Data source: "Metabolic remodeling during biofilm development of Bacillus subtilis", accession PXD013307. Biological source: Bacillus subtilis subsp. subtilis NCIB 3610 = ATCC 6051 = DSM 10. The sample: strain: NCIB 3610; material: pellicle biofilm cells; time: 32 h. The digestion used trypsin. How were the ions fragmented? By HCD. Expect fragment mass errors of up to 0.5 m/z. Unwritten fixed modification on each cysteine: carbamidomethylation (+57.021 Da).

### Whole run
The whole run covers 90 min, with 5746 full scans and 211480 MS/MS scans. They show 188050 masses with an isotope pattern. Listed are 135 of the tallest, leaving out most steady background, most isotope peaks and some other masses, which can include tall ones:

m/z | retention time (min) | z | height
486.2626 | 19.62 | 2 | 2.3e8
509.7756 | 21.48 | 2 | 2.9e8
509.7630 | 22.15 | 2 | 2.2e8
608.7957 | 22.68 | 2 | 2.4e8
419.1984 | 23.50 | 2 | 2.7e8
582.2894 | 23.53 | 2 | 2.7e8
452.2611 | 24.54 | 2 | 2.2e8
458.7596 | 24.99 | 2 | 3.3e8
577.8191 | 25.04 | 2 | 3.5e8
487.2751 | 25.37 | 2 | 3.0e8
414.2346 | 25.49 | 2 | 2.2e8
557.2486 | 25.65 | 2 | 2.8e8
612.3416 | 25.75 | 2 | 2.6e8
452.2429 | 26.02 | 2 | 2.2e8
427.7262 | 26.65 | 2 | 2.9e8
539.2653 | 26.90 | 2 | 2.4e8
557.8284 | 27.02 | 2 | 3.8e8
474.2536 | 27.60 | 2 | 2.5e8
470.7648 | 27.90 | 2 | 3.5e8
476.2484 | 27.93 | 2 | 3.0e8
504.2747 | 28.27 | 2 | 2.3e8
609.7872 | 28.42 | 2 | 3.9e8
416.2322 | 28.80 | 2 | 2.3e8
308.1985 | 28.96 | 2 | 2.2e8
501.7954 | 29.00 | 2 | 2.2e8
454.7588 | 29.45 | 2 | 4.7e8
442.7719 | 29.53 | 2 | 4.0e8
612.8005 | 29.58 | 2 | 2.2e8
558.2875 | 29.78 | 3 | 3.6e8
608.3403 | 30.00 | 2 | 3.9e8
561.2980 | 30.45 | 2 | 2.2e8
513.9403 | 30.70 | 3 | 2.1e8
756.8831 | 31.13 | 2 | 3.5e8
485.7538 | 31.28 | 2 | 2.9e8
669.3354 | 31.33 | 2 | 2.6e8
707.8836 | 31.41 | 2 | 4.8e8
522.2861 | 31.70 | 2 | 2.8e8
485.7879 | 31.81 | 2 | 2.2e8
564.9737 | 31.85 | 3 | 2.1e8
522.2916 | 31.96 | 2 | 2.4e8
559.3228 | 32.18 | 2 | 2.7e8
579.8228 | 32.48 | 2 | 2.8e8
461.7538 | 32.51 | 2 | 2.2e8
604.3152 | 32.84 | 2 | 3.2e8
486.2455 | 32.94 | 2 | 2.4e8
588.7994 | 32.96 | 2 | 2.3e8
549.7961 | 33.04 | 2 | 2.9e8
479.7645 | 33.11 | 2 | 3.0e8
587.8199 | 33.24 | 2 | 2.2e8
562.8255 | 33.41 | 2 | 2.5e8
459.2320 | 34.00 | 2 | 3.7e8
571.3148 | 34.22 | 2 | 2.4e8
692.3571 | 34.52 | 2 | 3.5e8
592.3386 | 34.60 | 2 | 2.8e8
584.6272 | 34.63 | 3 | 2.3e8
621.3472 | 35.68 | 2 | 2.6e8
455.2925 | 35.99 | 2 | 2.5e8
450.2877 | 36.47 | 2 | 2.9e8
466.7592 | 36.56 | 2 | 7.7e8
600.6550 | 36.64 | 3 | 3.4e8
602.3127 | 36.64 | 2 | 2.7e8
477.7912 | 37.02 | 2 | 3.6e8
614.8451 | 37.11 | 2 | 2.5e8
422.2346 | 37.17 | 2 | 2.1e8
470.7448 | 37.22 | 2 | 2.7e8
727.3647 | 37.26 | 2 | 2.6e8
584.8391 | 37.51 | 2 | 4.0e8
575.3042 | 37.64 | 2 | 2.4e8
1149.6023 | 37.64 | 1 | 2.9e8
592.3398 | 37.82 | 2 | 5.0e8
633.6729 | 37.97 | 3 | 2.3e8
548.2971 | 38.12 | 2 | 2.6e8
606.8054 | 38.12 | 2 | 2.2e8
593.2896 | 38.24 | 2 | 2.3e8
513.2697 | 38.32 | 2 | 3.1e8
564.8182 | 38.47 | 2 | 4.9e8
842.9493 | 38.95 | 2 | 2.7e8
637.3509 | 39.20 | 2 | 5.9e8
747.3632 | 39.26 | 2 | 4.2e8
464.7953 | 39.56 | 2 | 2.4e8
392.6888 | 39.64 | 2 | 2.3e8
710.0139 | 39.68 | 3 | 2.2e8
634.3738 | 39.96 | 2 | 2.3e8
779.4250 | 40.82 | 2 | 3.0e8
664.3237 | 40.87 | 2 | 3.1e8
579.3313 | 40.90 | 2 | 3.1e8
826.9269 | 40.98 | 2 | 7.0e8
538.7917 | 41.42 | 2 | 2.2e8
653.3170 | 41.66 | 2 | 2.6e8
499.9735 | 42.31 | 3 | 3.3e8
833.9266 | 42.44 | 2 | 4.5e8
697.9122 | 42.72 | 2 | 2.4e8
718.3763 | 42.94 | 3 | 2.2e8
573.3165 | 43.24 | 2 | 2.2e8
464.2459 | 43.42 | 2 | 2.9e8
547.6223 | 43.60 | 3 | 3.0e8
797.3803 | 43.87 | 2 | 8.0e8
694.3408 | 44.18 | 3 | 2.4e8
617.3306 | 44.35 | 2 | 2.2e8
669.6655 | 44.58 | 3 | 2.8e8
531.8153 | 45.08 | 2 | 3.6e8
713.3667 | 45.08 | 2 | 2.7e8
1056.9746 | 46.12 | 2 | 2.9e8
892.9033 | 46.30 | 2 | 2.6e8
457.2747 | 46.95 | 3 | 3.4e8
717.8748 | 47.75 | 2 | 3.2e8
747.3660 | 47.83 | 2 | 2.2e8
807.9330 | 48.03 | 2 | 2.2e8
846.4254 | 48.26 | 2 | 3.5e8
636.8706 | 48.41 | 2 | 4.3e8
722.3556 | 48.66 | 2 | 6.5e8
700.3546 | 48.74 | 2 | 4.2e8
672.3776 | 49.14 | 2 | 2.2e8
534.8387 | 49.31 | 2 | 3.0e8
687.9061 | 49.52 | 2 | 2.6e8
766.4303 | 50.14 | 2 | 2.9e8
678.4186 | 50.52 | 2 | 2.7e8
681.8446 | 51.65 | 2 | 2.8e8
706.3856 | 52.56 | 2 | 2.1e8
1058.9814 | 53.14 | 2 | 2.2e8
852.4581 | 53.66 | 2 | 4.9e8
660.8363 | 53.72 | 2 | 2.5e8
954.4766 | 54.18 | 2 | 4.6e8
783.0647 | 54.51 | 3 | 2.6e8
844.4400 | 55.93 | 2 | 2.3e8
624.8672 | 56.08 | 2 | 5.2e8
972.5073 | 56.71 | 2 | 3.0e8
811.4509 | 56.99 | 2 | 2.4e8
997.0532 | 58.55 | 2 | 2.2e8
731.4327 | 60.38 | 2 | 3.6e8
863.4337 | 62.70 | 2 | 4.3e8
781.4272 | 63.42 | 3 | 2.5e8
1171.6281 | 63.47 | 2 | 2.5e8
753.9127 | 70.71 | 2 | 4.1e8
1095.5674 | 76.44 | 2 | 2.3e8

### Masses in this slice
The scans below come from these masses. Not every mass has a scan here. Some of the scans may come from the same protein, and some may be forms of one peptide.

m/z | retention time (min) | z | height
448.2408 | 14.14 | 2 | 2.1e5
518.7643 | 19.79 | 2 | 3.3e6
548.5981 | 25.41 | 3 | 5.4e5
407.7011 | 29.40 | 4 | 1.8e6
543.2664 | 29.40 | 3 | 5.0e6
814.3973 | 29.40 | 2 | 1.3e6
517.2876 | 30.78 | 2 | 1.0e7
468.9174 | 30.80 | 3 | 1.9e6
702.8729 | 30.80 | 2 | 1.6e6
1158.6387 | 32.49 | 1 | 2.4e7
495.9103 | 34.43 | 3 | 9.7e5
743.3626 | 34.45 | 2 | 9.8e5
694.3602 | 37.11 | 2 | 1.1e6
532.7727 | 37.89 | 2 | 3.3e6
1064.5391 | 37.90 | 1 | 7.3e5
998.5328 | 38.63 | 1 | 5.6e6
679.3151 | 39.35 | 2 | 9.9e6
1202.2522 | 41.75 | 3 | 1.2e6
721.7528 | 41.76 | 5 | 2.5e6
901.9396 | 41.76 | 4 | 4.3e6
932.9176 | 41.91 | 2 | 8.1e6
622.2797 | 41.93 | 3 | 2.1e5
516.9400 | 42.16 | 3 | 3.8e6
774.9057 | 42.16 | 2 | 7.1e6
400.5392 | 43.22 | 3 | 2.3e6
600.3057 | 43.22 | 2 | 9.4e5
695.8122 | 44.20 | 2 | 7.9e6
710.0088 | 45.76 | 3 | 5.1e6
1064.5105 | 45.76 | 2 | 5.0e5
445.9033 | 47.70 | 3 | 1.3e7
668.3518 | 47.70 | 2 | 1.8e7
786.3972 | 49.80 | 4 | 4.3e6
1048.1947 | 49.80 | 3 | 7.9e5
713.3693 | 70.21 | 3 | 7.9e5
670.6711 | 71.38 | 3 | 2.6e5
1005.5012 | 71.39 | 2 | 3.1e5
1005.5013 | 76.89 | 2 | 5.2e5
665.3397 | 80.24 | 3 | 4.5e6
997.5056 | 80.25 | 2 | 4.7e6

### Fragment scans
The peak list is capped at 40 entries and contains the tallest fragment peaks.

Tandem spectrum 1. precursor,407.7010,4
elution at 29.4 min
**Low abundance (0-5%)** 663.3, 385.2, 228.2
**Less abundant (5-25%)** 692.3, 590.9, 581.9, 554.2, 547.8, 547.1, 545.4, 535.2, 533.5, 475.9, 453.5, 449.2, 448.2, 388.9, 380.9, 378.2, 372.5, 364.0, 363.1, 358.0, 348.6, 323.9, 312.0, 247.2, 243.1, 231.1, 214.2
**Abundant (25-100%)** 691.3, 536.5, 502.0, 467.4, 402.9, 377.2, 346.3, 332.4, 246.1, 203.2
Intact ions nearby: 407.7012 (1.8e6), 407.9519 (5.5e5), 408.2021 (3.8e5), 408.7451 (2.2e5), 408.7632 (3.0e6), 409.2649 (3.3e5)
Fragment matches: 246.1 [y2 +VK], 377.2 [y3 +M], 448.2 [y4 +A], 535.2 [y5 +S], 214.2 [b2 +GR], 554.2 [b5 +PGW], 691.3 [b6 +H], 346.3 [b6^2+], 402.9 [b7^2+ +I], 467.4 [b8^2+ +E], 547.1 [b9^2+ +C], 590.9 [b10^2+ +S], 228.2 [y2-H2O], 581.9 [b10-H2O^2+], 378.2 [y3 13C], 449.2 [y4 13C], 692.3 [b6 13C]
Plausible peptides:
#1 GRPGWHIECSAMVK (0.99)
From: Cysteine--tRNA ligase (cysS, Q06752)

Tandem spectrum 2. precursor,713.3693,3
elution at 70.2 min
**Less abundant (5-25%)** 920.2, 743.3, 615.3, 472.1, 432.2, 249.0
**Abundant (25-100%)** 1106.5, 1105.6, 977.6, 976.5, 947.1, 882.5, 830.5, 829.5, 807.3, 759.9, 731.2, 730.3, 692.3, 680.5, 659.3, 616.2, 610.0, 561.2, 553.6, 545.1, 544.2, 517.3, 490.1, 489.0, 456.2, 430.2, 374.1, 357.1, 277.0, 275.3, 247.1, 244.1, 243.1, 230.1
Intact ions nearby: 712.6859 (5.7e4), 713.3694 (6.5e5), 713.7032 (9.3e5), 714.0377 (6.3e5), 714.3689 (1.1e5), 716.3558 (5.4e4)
Fragment matches: 275.3 [y2 +KK], 374.1 [y3 +V], 244.1 [y4^2+ +L], 615.3 [y5 +Q], 730.3 [y6 +D], 829.5 [y7 +V], 976.5 [y8 +F], 1105.6 [y9 +E], 553.6 [y9^2+], 610.0 [y10^2+ +I], 759.9 [y13^2+ +DAI], 680.5 [y17^3+], 247.1 [b2 +VM[+15.9949]], 807.3 [b7], 920.2 [b8 +I], 517.3 [b9^2+ +I], 472.1 [b4-H2O], 830.5 [y7 13C], 977.6 [y8 13C]
Plausible peptides:
#1 VM[+15.9949]ENMDAIIEFVDQLVKK (0.95)
From: Cysteine--tRNA ligase (cysS, Q06752)

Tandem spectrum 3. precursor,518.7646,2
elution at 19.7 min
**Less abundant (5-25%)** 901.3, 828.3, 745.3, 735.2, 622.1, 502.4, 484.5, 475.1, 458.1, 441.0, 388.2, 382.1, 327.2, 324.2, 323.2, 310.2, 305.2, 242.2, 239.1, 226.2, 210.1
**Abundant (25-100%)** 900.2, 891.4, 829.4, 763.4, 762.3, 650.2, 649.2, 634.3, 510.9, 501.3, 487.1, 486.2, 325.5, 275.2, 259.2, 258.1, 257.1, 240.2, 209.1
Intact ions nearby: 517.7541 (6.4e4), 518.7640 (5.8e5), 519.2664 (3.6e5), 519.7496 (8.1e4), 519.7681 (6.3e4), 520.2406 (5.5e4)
Fragment matches: 275.2 [y2 +QK], 388.2 [y3 +L], 828.3 [y6 +NYY], 209.1 [b2 +HA], 323.2 [b3 +N], 486.2 [b4 +Y], 649.2 [b5 +Y], 762.3 [b6 +L], 257.1 [y2-H2O], 258.1 [y2-NH3], 305.2 [b3-H2O], 745.3 [b6-NH3]
Plausible peptides:
#1 HANYYLQK (0.99)
From: Cysteine--tRNA ligase (cysS, Q06752)

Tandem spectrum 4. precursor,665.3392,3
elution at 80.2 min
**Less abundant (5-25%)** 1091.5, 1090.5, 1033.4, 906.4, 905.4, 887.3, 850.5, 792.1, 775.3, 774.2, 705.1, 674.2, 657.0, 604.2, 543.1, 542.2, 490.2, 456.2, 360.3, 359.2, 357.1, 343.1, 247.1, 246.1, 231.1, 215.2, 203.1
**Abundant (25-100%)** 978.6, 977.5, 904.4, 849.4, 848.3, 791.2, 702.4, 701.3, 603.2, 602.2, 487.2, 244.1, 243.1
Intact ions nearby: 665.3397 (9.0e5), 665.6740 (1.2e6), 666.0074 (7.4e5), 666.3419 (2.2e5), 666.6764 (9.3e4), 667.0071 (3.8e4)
Fragment matches: 246.1 [y2 +VK], 359.2 [y3 +L], 487.2 [y4 +Q], 701.3 [y6 +VD], 848.3 [y7 +F], 977.5 [y8 +E], 1090.5 [y9 +I], 231.1 [b2 +VM], 791.2 [b7], 904.4 [b8 +I], 774.2 [b7-NH3], 887.3 [b8-NH3], 203.1 [a2], 602.2 [y5 or y10^2+], 792.1 [b7 13C], 978.6 [y8 13C]
Plausible peptides:
#1 VMENMDAIIEFVDQLVK (0.99)
From: Cysteine--tRNA ligase (cysS, Q06752)

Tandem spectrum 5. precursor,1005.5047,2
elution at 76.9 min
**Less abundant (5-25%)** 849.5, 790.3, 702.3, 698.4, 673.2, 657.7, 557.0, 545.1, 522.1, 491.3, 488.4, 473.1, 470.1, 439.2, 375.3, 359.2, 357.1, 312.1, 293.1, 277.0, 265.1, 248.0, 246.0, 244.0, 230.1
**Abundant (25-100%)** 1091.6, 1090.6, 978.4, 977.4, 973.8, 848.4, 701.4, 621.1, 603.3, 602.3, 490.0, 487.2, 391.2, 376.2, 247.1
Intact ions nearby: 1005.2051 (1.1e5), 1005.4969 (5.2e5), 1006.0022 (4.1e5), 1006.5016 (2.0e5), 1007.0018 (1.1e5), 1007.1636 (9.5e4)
Relative to scan 4, the neutral mass is about 16.00 Da heavier. Shared peaks include scan 4's y2, y3, y4, y6, y7, y8 and y9. Moved by the same mass: that scan's b2 to 247.1.
Fragment matches: 246.0 [y2 +VK], 359.2 [y3 +L], 487.2 [y4 +Q], 602.3 [y5 +D], 701.4 [y6 +V], 848.4 [y7 +F], 977.4 [y8 +E], 1090.6 [y9 +I], 247.1 [b2 +VM[+15.9949]], 376.2 [b3 +E], 490.0 [b4 +N], 621.1 [b5 +M], 473.1 [b4-NH3], 790.3 [b7-NH3], 488.4 [y4 13C], 849.5 [y7 13C]
Plausible peptides:
#1 VM[+15.9949]ENMDAIIEFVDQLVK (0.99)
From: Cysteine--tRNA ligase (cysS, Q06752)

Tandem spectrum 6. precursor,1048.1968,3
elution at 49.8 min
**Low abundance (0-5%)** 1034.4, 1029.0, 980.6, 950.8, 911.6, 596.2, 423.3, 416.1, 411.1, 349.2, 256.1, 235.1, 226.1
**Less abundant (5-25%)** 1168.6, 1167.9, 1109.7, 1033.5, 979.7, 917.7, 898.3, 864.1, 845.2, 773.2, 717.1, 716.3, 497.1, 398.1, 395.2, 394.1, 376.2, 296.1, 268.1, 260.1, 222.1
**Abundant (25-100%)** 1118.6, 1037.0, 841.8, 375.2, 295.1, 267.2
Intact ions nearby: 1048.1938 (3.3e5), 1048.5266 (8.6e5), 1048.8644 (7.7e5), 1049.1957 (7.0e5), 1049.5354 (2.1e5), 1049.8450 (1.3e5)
Fragment matches: 375.2 [y3 +TVR], 1033.5 [y9], 716.3 [y13^2+], 773.2 [y14^2+ +I], 841.8 [y15^2+ +H], 898.3 [y16^2+ +I], 979.7 [y17^2+ +Y], 1037.0 [y18^2+ +N], 1167.9 [y20^2+ +VY], 845.2 [y22^3+ +PT], 864.1 [y23^3+ +G], 295.1 [b2 +MY], 394.1 [b3 +V], 256.1 [y2-H2O], 267.2 [a2], 395.2 [b3 13C], 1034.4 [y9 13C]
Plausible peptides:
#1 MYVCGPTVYNYIHIGNARPAIVYDTVR (0.90)
From: Cysteine--tRNA ligase (cysS, Q06752)

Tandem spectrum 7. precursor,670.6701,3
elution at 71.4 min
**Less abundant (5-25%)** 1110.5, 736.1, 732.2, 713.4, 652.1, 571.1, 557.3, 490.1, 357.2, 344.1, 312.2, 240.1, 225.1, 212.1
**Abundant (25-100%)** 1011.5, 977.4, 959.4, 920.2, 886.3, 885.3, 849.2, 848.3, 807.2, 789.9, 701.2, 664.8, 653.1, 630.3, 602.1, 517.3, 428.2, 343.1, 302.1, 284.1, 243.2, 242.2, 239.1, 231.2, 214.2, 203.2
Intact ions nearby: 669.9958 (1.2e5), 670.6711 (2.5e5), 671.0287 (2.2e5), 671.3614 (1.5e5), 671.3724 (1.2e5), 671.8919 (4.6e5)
The same neutral mass as scan 5, at another charge, but 6 min earlier. A modification may sit on another residue here, which would move the fragments between the two sites. Shared peaks include that scan's y6, y7 and y8.
Fragment matches: 701.2 [y6], 848.3 [y7 +F], 977.4 [y8 +E], 736.1 [b6], 807.2 [b7 +A], 920.2 [b8 +I], 517.3 [b9^2+ +I], 959.4 [y8-H2O], 602.1 [y5 or y10^2+], 664.8 [p-H2O^3+], 849.2 [y7 13C]
Plausible peptides:
#1 VMENM[+15.9949]DAIIEFVDQLVK (0.55)
#2 VM[+15.9949]ENMDAIIEFVDQLVK (0.40)
From: Cysteine--tRNA ligase (cysS, Q06752)

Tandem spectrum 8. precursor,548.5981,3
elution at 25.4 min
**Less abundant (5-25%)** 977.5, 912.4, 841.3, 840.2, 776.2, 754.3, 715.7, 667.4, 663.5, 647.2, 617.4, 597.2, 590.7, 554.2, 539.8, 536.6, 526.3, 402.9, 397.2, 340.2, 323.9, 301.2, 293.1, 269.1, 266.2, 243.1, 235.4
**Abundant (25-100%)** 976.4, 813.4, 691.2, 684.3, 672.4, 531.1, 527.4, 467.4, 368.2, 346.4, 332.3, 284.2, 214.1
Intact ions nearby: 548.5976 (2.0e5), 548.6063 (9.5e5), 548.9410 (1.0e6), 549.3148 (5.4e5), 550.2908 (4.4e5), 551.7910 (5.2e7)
Against scan 1, this peptide measures about 16.00 Da heavier. Shared peaks include scan 1's b2, b5, b6, b6^2+, b7^2+, b8^2+ and b10^2+.
Fragment matches: 840.2 [y7], 667.4 [y11^2+], 715.7 [y12^2+ +P], 214.1 [b2 +GR], 368.2 [b4 +PG], 554.2 [b5 +W], 691.2 [b6 +H], 346.4 [b6^2+], 402.9 [b7^2+ +I], 467.4 [b8^2+ +E], 590.7 [b10^2+ +CS], 293.1 [b3-H2O], 617.4 [b11-H2O^2+], 340.2 [a4], 526.3 [a5]
Plausible peptides:
#1 GRPGWHIECSAM[+15.9949]VK (0.99)
From: Cysteine--tRNA ligase (cysS, Q06752)

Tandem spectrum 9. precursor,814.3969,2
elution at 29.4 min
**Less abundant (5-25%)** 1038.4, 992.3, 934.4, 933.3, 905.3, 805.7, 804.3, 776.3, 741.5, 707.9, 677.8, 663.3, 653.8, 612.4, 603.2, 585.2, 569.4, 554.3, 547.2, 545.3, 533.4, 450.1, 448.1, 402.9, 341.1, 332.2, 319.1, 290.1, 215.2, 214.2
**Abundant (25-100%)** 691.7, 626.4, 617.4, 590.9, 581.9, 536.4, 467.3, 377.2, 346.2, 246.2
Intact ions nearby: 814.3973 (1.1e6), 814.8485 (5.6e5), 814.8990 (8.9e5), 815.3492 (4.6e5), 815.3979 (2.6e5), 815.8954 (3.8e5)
The same neutral mass as scan 1, at another charge and at about the same time. Recurring here: that scan's b5, b7^2+, b8^2+, b9^2+, b10^2+, y2, y3 and y4.
Fragment matches: 246.2 [y2 +VK], 377.2 [y3 +M], 448.1 [y4 +A], 707.9 [y12^2+], 214.2 [b2 +GR], 554.3 [b5 +PGW], 804.3 [b7 +HI], 402.9 [b7^2+], 933.3 [b8 +E], 467.3 [b8^2+], 547.2 [b9^2+ +C], 590.9 [b10^2+ +S], 626.4 [b11^2+ +A], 741.5 [b13^2+ +MV], 536.4 [b5-H2O], 663.3 [a6], 691.7 [b12^2+ or b6], 805.7 [p-H2O^2+], 934.4 [b8 13C]
Plausible peptides:
#1 GRPGWHIECSAMVK (0.99)
From: Cysteine--tRNA ligase (cysS, Q06752)

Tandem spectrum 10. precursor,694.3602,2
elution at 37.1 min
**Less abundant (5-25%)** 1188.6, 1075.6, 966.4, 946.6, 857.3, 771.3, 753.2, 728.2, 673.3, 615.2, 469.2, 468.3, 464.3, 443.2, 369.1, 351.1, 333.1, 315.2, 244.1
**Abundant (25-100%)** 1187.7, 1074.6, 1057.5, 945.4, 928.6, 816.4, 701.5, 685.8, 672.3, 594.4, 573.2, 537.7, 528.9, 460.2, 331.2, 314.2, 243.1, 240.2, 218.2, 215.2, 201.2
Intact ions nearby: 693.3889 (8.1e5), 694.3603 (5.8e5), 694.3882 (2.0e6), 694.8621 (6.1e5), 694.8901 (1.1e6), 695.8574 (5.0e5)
Fragment matches: 333.1 [y3 +EGK], 672.3 [y6 +PLE], 771.3 [y7 +V], 460.2 [y8^2+ +F], 240.2 [b2 +[-17.0265]-QK], 369.1 [b3 +E], 351.1 [b3-H2O], 673.3 [y6 13C]
Plausible peptides:
#1 [-17.0265]-QKETFVPLEEGK (0.99)
From: Cysteine--tRNA ligase (cysS, Q06752)

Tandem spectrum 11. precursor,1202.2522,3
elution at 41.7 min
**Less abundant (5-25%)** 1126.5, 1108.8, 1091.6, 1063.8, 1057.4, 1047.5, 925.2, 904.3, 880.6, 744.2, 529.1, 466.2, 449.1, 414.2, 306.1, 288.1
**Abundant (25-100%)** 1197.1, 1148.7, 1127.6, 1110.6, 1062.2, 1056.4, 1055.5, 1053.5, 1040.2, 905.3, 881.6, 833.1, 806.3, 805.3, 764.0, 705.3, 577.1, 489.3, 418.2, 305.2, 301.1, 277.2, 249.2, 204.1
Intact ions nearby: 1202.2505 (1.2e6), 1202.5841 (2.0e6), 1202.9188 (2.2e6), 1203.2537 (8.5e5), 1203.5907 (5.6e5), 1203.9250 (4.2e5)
Fragment matches: 204.1 [y2 +GK], 305.2 [y3 +T], 418.2 [y4 +L], 489.3 [y5 +A], 705.3 [y7 +SE], 764.0 [y14^2+], 277.2 [b2 +YL], 449.1 [b4 +GD], 577.1 [b5 +Q], 805.3 [b7 +ID], 1055.5 [b9 +IH], 1126.5 [b10 +A], 1040.2 [b19^2+], 1108.8 [b20^2+ +H], 288.1 [y3-NH3], 249.2 [a2], 806.3 [b7 13C]
Plausible peptides:
#1 YLGDQIDIHAGGQDLTFPHHENEIAQSEALTGK (0.99)
From: Cysteine--tRNA ligase (cysS, Q06752)

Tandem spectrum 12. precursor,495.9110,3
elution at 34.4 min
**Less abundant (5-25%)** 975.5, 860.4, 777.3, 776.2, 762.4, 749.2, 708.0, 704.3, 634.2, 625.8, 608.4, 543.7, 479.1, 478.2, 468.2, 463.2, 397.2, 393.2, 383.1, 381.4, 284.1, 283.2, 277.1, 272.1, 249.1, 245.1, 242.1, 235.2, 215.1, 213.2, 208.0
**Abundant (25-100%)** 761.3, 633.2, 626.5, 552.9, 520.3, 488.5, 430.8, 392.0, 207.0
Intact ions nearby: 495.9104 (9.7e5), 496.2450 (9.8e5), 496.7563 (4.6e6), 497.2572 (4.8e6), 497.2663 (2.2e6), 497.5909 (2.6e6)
Fragment matches: 463.2 [y3 +CRK], 520.3 [y4 +G], 633.2 [y5 +L], 704.3 [y6 +A], 761.3 [y7 +G], 381.4 [y7^2+], 860.4 [y8 +V], 430.8 [y8^2+], 975.5 [y9 +D], 488.5 [y9^2+], 552.9 [y10^2+ +E], 626.5 [y11^2+ +F], 708.0 [y12^2+ +Y], 235.2 [b2 +AY], 392.0 [b7^2+], 207.0 [a2], 634.2 [y5 13C], 762.4 [y7 13C]
Plausible peptides:
#1 AYFEDVGALGCRK (0.99)
From: Cysteine--tRNA ligase (cysS, Q06752)

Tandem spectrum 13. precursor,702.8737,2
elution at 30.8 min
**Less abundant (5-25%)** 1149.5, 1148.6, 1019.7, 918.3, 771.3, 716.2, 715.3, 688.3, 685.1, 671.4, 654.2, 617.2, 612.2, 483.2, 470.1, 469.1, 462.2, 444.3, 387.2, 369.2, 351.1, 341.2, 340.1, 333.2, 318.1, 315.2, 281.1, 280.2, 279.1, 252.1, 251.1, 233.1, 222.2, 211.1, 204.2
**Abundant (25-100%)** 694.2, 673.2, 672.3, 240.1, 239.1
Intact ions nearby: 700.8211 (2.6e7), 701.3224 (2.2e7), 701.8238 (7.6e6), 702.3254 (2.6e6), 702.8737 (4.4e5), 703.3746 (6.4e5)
Against scan 10, this peptide measures about 17.03 Da heavier. Shared peaks include that scan's y3, y6 and y7.
Fragment matches: 204.2 [y2 +GK], 333.2 [y3 +E], 462.2 [y4 +E], 672.3 [y6 +PL], 771.3 [y7 +V], 918.3 [y8 +F], 1019.7 [y9 +T], 1148.6 [y10 +E], 315.2 [y3-H2O], 444.3 [y4-H2O], 239.1 [b2-H2O], 369.2 [b3-NH3], 469.1 [b4-H2O], 617.2 [b5-NH3], 715.3 [b6-H2O], 694.2 [p-H2O^2+], 673.2 [y6 13C], 1149.5 [y10 13C]
Plausible peptides:
#1 QKETFVPLEEGK (0.99)
From: Cysteine--tRNA ligase (cysS, Q06752)

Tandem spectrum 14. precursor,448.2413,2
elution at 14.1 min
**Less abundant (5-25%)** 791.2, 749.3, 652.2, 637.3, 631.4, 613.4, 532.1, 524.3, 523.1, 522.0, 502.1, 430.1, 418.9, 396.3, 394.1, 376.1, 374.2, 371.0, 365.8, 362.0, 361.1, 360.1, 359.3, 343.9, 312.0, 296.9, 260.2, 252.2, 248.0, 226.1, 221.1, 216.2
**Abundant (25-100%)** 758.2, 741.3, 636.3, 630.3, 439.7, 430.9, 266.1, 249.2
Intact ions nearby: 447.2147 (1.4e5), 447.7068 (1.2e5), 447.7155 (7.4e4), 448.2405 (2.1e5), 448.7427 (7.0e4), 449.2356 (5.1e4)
Fragment matches: 260.2 [y2 +LK], 374.2 [y3 +N], 502.1 [y5 +GA], 630.3 [y6 +Q], 758.2 [y7 +Q], 266.1 [b2 +HQ], 394.1 [b3 +Q], 522.0 [b5 +GA], 636.3 [b6 +N], 749.3 [b7 +L], 248.0 [b2-H2O], 249.2 [b2-NH3], 376.1 [b3-H2O], 631.4 [y6 13C], 637.3 [b6 13C]
Plausible peptides:
#1 HQQGANLK (0.99)
From: Uncharacterized protein YfhE (yfhE, O31573)

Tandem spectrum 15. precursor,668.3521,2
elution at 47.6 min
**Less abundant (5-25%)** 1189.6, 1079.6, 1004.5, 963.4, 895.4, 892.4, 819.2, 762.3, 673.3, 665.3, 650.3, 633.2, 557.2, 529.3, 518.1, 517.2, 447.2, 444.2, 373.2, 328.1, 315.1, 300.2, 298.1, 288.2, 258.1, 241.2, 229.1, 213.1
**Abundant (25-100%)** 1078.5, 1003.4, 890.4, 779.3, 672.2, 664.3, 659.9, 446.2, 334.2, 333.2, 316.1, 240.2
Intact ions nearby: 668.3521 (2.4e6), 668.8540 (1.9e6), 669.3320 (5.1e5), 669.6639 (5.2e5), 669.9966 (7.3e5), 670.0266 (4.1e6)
Fragment matches: 333.2 [y2 +WK], 446.2 [y3 +L], 517.2 [y4 +A], 664.3 [y5 +F], 779.3 [y6 +D], 892.4 [y7 +L], 963.4 [y8 +A], 1078.5 [y9 +D], 258.1 [b2 +KE], 373.2 [b3 +D], 444.2 [b4 +A], 557.2 [b5 +L], 672.2 [b6 +D], 819.2 [b7 +F], 890.4 [b8 +A], 1003.4 [b9 +L], 1189.6 [b10 +W], 315.1 [y2-H2O], 316.1 [y2-NH3], 762.3 [y6-NH3], 240.2 [b2-H2O], 665.3 [y5 13C], 673.3 [b6 13C], 1004.5 [b9 13C], 1079.6 [y9 13C]
Plausible peptides:
#1 KEDALDFALWK (0.99)
From: Cysteine--tRNA ligase (cysS, Q06752)

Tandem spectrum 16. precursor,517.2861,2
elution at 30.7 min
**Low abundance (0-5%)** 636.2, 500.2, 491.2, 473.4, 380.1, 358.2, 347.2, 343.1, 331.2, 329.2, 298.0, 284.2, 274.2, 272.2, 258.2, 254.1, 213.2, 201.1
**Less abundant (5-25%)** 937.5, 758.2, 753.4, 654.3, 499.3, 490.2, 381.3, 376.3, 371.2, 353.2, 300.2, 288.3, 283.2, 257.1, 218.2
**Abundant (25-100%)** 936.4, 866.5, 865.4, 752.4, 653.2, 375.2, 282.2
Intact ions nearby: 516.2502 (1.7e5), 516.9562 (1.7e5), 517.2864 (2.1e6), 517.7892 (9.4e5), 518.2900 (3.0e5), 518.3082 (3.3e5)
Fragment matches: 274.2 [y2 +VR], 375.2 [y3 +T], 490.2 [y4 +D], 653.2 [y5 +Y], 752.4 [y6 +V], 865.4 [y7 +I], 936.4 [y8 +A], 282.2 [b3 +PAI], 381.3 [b4 +V], 257.1 [y2-NH3], 358.2 [y3-NH3], 636.2 [y5-NH3], 254.1 [a3], 353.2 [a4], 376.3 [y3 13C], 491.2 [y4 13C], 654.3 [y5 13C], 753.4 [y6 13C], 866.5 [y7 13C], 937.5 [y8 13C]
Plausible peptides:
#1 PAIVYDTVR (0.99)
From: Cysteine--tRNA ligase (cysS, Q06752)

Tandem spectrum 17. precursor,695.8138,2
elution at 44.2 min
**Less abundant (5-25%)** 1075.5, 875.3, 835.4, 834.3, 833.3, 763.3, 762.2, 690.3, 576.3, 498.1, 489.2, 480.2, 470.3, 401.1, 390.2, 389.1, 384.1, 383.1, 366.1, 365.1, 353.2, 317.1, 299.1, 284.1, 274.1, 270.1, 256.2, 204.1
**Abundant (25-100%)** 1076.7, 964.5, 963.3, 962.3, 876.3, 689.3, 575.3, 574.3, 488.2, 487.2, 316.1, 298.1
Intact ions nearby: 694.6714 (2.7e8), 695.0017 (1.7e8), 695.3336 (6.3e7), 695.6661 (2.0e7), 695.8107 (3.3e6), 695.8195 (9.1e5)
Fragment matches: 204.1 [y2 +GK], 390.2 [y3 +W], 487.2 [y4 +P], 574.3 [y5 +S], 689.3 [y6 +D], 875.3 [y7 +W], 962.3 [y8 +S], 1075.5 [y9 +I], 316.1 [b3 +EGE], 470.3 [y4-NH3], 298.1 [b3-H2O], 498.1 [b5-H2O], 401.1 [a4]
Plausible peptides:
#1 EGEISWDSPWGK (0.90)
From: Cysteine--tRNA ligase (cysS, Q06752)

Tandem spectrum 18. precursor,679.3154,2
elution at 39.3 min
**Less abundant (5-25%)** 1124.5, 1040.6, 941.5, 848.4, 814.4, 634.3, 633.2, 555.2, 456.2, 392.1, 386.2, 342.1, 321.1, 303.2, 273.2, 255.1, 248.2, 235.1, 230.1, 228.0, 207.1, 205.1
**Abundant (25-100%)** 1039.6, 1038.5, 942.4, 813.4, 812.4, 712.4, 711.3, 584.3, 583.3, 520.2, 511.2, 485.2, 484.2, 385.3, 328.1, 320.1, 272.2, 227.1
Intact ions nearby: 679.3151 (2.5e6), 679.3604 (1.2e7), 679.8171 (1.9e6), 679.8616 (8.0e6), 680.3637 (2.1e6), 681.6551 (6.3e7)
Against scan 12, the neutral mass is about 128.09 Da lighter. Shared peaks include scan 12's b2. Moved by the same mass: that scan's y4 to 392.1 (y3 here), y7 to 633.2 (y6 here).
Fragment matches: 392.1 [y3 +GCR], 633.2 [y6 +GAL], 235.1 [b2 +AY], 511.2 [b4 +FE], 207.1 [a2]
Plausible peptides:
#1 AYFEDVGALGCR (0.90)
From: Cysteine--tRNA ligase (cysS, Q06752)

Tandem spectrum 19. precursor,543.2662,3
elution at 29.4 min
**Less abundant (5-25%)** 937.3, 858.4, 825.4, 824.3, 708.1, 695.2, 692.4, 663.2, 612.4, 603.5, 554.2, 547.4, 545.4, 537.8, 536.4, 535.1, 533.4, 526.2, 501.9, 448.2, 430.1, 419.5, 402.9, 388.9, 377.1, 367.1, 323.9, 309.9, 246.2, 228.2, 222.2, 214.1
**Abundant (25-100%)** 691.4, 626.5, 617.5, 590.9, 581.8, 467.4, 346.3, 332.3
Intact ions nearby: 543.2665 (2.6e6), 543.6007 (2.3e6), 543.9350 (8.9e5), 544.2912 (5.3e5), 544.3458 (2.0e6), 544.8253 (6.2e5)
Same neutral mass as scan 1, at another charge and at about the same time. The peaks in common include scan 1's b7^2+, b8^2+, b9^2+, b10^2+, y2, y3, y4 and y5.
Fragment matches: 246.2 [y2 +VK], 377.1 [y3 +M], 448.2 [y4 +A], 535.1 [y5 +S], 695.2 [y6 +C], 824.3 [y7 +E], 937.3 [y8 +I], 537.8 [y9^2+ +H], 708.1 [y12^2+ +PGW], 214.1 [b2 +GR], 554.2 [b5 +PGW], 691.4 [b6 +H], 346.3 [b6^2+], 402.9 [b7^2+ +I], 467.4 [b8^2+ +E], 547.4 [b9^2+ +C], 590.9 [b10^2+ +S], 626.5 [b11^2+ +A], 228.2 [y2-H2O], 430.1 [y4-H2O], 581.8 [b10-H2O^2+], 617.5 [b11-H2O^2+], 526.2 [a5], 663.2 [a6], 692.4 [b6 13C], 825.4 [y7 13C]
Plausible peptides:
#1 GRPGWHIECSAMVK (0.99)
From: Cysteine--tRNA ligase (cysS, Q06752)

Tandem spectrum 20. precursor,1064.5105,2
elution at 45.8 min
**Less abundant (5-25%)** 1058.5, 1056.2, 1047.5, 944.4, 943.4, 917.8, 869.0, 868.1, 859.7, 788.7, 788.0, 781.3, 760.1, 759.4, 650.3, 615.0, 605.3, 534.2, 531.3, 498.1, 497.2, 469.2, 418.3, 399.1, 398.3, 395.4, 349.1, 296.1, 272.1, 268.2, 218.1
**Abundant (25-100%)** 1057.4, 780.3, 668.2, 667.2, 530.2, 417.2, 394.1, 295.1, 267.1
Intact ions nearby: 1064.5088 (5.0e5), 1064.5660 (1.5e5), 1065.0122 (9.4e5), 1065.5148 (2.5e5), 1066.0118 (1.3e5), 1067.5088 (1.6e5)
Fragment matches: 417.2 [y4], 530.2 [y5 +I], 667.2 [y6 +H], 780.3 [y7 +I], 943.4 [y8 +Y], 1057.4 [y9 +N], 759.4 [y13^2+], 788.0 [y14^2+ +G], 868.1 [y15^2+ +C], 295.1 [b2 +MY], 394.1 [b3 +V], 650.3 [y6-NH3], 267.1 [a2], 418.3 [y4 13C], 531.3 [y5 13C], 668.2 [y6 13C], 781.3 [y7 13C], 1058.5 [y9 13C]
Plausible peptides:
#1 MYVCGPTVYNYIHIGNAR (0.99)
From: Cysteine--tRNA ligase (cysS, Q06752)

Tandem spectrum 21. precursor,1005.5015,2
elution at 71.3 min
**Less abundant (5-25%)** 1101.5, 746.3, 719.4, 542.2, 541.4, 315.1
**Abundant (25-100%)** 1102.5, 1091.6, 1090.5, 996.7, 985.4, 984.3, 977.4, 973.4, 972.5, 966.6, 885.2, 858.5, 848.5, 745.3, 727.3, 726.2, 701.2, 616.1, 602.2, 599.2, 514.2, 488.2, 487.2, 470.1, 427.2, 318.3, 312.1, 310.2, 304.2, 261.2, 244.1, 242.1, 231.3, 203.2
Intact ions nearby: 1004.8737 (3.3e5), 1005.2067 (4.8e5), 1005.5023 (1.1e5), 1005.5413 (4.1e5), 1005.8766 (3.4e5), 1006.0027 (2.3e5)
Same precursor as scan 5, but 6 min earlier. A modification may sit on another residue here, which would move the fragments between the two sites. Recurring here: scan 5's y4, y5, y6, y7, y8 and y9.
Fragment matches: 487.2 [y4], 602.2 [y5 +D], 701.2 [y6 +V], 848.5 [y7 +F], 977.4 [y8 +E], 1090.5 [y9 +I], 231.3 [b2 +VM], 470.1 [y4-NH3], 203.2 [a2], 996.7 [p-H2O^2+], 1091.6 [y9 13C]
Plausible peptides:
#1 VMENM[+15.9949]DAIIEFVDQLVK (0.85)
#2 anything else (0.15)
From: Cysteine--tRNA ligase (cysS, Q06752)

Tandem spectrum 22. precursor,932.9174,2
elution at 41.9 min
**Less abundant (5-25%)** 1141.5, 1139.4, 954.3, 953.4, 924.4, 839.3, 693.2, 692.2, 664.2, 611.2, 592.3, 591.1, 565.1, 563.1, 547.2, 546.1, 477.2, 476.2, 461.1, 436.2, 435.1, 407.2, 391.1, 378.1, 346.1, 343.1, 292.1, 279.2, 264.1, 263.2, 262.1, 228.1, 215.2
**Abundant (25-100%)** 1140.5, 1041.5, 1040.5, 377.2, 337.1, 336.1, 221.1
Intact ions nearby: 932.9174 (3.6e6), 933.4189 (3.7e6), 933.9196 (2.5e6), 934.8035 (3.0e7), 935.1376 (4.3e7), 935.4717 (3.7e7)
Fragment matches: 262.1 [y2 +DK], 377.2 [y3 +D], 476.2 [y4 +V], 591.1 [y5 +D], 692.2 [y6 +T], 839.3 [y7 +F], 953.4 [y8 +N], 1040.5 [y9 +S], 1139.4 [y10 +V], 221.1 [b2 +GY], 336.1 [b3 +D], 435.1 [b4 +V], 563.1 [b5 +Q], 546.1 [b5-NH3], 407.2 [a4], 378.1 [y3 13C], 436.2 [b4 13C]
Plausible peptides:
#1 GYDVQYVSNFTDVDDK (0.99)
From: Cysteine--tRNA ligase (cysS, Q06752)

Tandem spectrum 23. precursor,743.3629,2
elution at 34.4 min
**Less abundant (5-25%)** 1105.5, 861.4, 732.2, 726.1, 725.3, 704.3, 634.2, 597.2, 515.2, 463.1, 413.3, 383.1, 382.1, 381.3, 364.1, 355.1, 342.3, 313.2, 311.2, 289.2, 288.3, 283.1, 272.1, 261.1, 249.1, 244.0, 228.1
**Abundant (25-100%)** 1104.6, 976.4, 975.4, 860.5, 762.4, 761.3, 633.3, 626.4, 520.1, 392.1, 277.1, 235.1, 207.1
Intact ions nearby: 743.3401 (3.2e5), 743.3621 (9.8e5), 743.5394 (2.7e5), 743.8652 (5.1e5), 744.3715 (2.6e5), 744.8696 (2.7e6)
Same neutral mass as scan 12, at another charge and at about the same time. Shared peaks include that scan's y4, y5, y6, y7, y7^2+, y8, y9 and y11^2+.
Fragment matches: 463.1 [y3 +CRK], 520.1 [y4 +G], 633.3 [y5 +L], 704.3 [y6 +A], 761.3 [y7 +G], 381.3 [y7^2+], 860.5 [y8 +V], 975.4 [y9 +D], 1104.6 [y10 +E], 626.4 [y11^2+ +F], 235.1 [b2 +AY], 382.1 [b3 +F], 725.3 [b6 +EDV], 364.1 [b3-H2O], 207.1 [a2], 634.2 [y5 13C], 762.4 [y7 13C], 861.4 [y8 13C], 976.4 [y9 13C], 1105.5 [y10 13C]
Plausible peptides:
#1 AYFEDVGALGCRK (0.99)
From: Cysteine--tRNA ligase (cysS, Q06752)

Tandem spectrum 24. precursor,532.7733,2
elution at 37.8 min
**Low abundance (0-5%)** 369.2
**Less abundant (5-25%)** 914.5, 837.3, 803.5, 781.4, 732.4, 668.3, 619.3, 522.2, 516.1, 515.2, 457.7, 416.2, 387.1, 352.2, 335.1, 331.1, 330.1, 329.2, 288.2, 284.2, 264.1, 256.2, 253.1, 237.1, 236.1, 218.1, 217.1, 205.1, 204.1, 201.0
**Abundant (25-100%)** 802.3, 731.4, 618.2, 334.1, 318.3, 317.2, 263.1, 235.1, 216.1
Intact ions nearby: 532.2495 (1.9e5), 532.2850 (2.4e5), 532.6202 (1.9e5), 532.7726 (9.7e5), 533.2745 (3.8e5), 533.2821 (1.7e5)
Fragment matches: 288.2 [y2 +IR], 416.2 [y3 +Q], 618.2 [y5 +SD], 731.4 [y6 +L], 802.3 [y7 +A], 263.1 [b2 +DF], 334.1 [b3 +A], 235.1 [a2], 619.3 [y5 13C], 732.4 [y6 13C], 803.5 [y7 13C]
Plausible peptides:
#1 DFALSDQIR (0.99)
From: Cysteine--tRNA ligase (cysS, Q06752)

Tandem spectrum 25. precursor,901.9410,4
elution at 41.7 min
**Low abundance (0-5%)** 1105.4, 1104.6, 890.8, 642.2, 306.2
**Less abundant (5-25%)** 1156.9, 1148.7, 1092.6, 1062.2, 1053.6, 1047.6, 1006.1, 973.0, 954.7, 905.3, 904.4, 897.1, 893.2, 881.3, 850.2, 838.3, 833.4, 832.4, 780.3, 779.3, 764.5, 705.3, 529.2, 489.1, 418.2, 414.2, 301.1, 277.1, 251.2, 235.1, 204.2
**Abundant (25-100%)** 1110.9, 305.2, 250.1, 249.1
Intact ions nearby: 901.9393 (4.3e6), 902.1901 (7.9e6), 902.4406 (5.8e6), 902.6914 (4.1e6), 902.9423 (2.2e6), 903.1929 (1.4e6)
Same neutral mass as scan 11, in a different charge state and at about the same time. Recurring here: that scan's b2, y2, y3, y4, y5 and y7.
Fragment matches: 204.2 [y2 +GK], 305.2 [y3 +T], 418.2 [y4 +L], 489.1 [y5 +A], 705.3 [y7 +SE], 833.4 [y8 +Q], 904.4 [y9 +A], 832.4 [y15^2+], 881.3 [y16^2+ +P], 954.7 [y17^2+ +F], 277.1 [b2 +YL], 249.1 [a2], 905.3 [y9 13C]
Plausible peptides:
#1 YLGDQIDIHAGGQDLTFPHHENEIAQSEALTGK (0.90)
From: Cysteine--tRNA ligase (cysS, Q06752)

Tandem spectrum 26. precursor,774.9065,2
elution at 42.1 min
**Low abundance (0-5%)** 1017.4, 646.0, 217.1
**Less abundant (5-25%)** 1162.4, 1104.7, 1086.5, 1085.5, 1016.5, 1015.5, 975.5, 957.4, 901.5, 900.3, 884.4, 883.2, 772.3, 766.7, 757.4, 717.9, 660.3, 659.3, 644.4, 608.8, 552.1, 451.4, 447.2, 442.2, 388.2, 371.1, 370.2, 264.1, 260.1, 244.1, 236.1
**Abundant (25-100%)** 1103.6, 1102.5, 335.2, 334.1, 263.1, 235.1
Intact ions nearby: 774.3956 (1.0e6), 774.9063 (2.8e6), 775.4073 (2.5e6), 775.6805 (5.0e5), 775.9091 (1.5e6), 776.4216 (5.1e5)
Compared with scan 24, the neutral mass is about 484.27 Da heavier. Shared peaks include scan 24's b2 and b3. Moved by the same mass: that scan's y2 to 772.3 (y6 here), y3 to 900.3 (y7 here), y5 to 1102.5 (y9 here).
Fragment matches: 260.1 [y2 +LK], 388.2 [y3 +Q], 659.3 [y5 +RD], 772.3 [y6 +I], 900.3 [y7 +Q], 1015.5 [y8 +D], 1102.5 [y9 +S], 608.8 [y10^2+ +L], 717.9 [y12^2+ +FA], 263.1 [b2 +DF], 334.1 [b3 +A], 447.2 [b4 +L], 370.2 [y3-H2O], 371.1 [y3-NH3], 1085.5 [y9-NH3], 235.1 [a2], 766.7 [p-NH3^2+], 1086.5 [y9-NH3 13C]
Plausible peptides:
#1 DFALSDQIRDQLK (0.99)
From: Cysteine--tRNA ligase (cysS, Q06752)

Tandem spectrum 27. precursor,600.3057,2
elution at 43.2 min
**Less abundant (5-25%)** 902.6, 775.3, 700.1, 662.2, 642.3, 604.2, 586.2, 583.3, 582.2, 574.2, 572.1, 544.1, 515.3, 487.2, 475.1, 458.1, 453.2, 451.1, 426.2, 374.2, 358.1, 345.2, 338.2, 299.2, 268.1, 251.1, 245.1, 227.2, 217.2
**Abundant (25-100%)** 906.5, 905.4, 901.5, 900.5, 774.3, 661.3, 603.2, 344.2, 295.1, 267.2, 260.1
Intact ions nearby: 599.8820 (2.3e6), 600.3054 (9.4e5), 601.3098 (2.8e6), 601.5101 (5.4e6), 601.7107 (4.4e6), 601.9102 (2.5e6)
Fragment matches: 338.2 [y2 +YR], 475.1 [y3 +H], 574.2 [y4 +V], 661.3 [y5 +S], 774.3 [y6 +L], 905.4 [y7 +M], 453.2 [y7^2+], 295.1 [b2 +FF], 426.2 [b3 +M], 458.1 [y3-NH3], 267.2 [a2], 662.2 [y5 13C], 775.3 [y6 13C], 906.5 [y7 13C]
Plausible peptides:
#1 FFMLSVHYR (0.99)
From: Cysteine--tRNA ligase (cysS, Q06752)

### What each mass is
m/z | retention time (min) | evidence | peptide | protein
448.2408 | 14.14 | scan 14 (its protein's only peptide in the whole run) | HQQGANLK | yfhE (rests on one peptide)
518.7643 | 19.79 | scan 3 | HANYYLQK | cysS
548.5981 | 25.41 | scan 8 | GRPGWHIECSAM[+15.9949]VK | cysS
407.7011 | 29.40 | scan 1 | GRPGWHIECSAMVK | cysS
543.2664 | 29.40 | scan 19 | GRPGWHIECSAMVK | cysS
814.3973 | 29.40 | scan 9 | GRPGWHIECSAMVK | cysS
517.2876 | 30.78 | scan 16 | PAIVYDTVR | cysS
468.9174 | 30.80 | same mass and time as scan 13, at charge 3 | QKETFVPLEEGK | cysS
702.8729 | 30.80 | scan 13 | QKETFVPLEEGK | cysS
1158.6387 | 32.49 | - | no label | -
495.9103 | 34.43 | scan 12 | AYFEDVGALGCRK | cysS
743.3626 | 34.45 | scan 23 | AYFEDVGALGCRK | cysS
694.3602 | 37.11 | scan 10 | [-17.0265]-QKETFVPLEEGK | cysS
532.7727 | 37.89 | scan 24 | DFALSDQIR | cysS
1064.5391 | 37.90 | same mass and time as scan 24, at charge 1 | DFALSDQIR | cysS
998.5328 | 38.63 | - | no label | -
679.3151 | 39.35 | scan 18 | AYFEDVGALGCR | cysS
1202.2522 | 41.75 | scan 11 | YLGDQIDIHAGGQDLTFPHHENEIAQSEALTGK | cysS
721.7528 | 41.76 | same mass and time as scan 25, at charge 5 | YLGDQIDIHAGGQDLTFPHHENEIAQSEALTGK | cysS
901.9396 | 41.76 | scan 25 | YLGDQIDIHAGGQDLTFPHHENEIAQSEALTGK | cysS
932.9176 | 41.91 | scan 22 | GYDVQYVSNFTDVDDK | cysS
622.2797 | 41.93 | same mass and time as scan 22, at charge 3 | GYDVQYVSNFTDVDDK | cysS
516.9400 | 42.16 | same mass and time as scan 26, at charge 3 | DFALSDQIRDQLK | cysS
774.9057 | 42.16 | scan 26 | DFALSDQIRDQLK | cysS
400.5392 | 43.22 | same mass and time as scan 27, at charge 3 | FFMLSVHYR | cysS
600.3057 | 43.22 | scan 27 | FFMLSVHYR | cysS
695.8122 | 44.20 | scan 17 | EGEISWDSPWGK | cysS
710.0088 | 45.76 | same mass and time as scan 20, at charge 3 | MYVCGPTVYNYIHIGNAR | cysS
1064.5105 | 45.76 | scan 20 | MYVCGPTVYNYIHIGNAR | cysS
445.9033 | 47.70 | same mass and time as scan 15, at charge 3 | KEDALDFALWK | cysS
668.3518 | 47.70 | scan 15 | KEDALDFALWK | cysS
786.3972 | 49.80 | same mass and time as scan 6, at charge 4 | MYVCGPTVYNYIHIGNARPAIVYDTVR | cysS
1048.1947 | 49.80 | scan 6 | MYVCGPTVYNYIHIGNARPAIVYDTVR | cysS
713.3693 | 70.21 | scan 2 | VM[+15.9949]ENMDAIIEFVDQLVKK | cysS
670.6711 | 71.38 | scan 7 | VMENM[+15.9949]DAIIEFVDQLVK (site uncertain) | cysS
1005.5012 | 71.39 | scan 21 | VMENM[+15.9949]DAIIEFVDQLVK | cysS
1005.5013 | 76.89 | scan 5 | VM[+15.9949]ENMDAIIEFVDQLVK | cysS
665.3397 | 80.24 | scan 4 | VMENMDAIIEFVDQLVK | cysS
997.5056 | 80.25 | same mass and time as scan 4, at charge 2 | VMENMDAIIEFVDQLVK | cysS

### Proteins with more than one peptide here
- Scans 1, 2, 3, 4, 5, 6, 7, 8, 9, 10, 11, 12, 13, 15, 16, 17, 18, 19, 20, 21, 22, 23, 24, 25, 26 and 27: 17 peptides of Cysteine--tRNA ligase (cysS, Q06752). These scans cover residues 12-23, 26-52, 59-74, 96-108, 115-132, 175-185, 189-214, 216-248, 291-299, 377-384 and 435-447 of its 466 residues.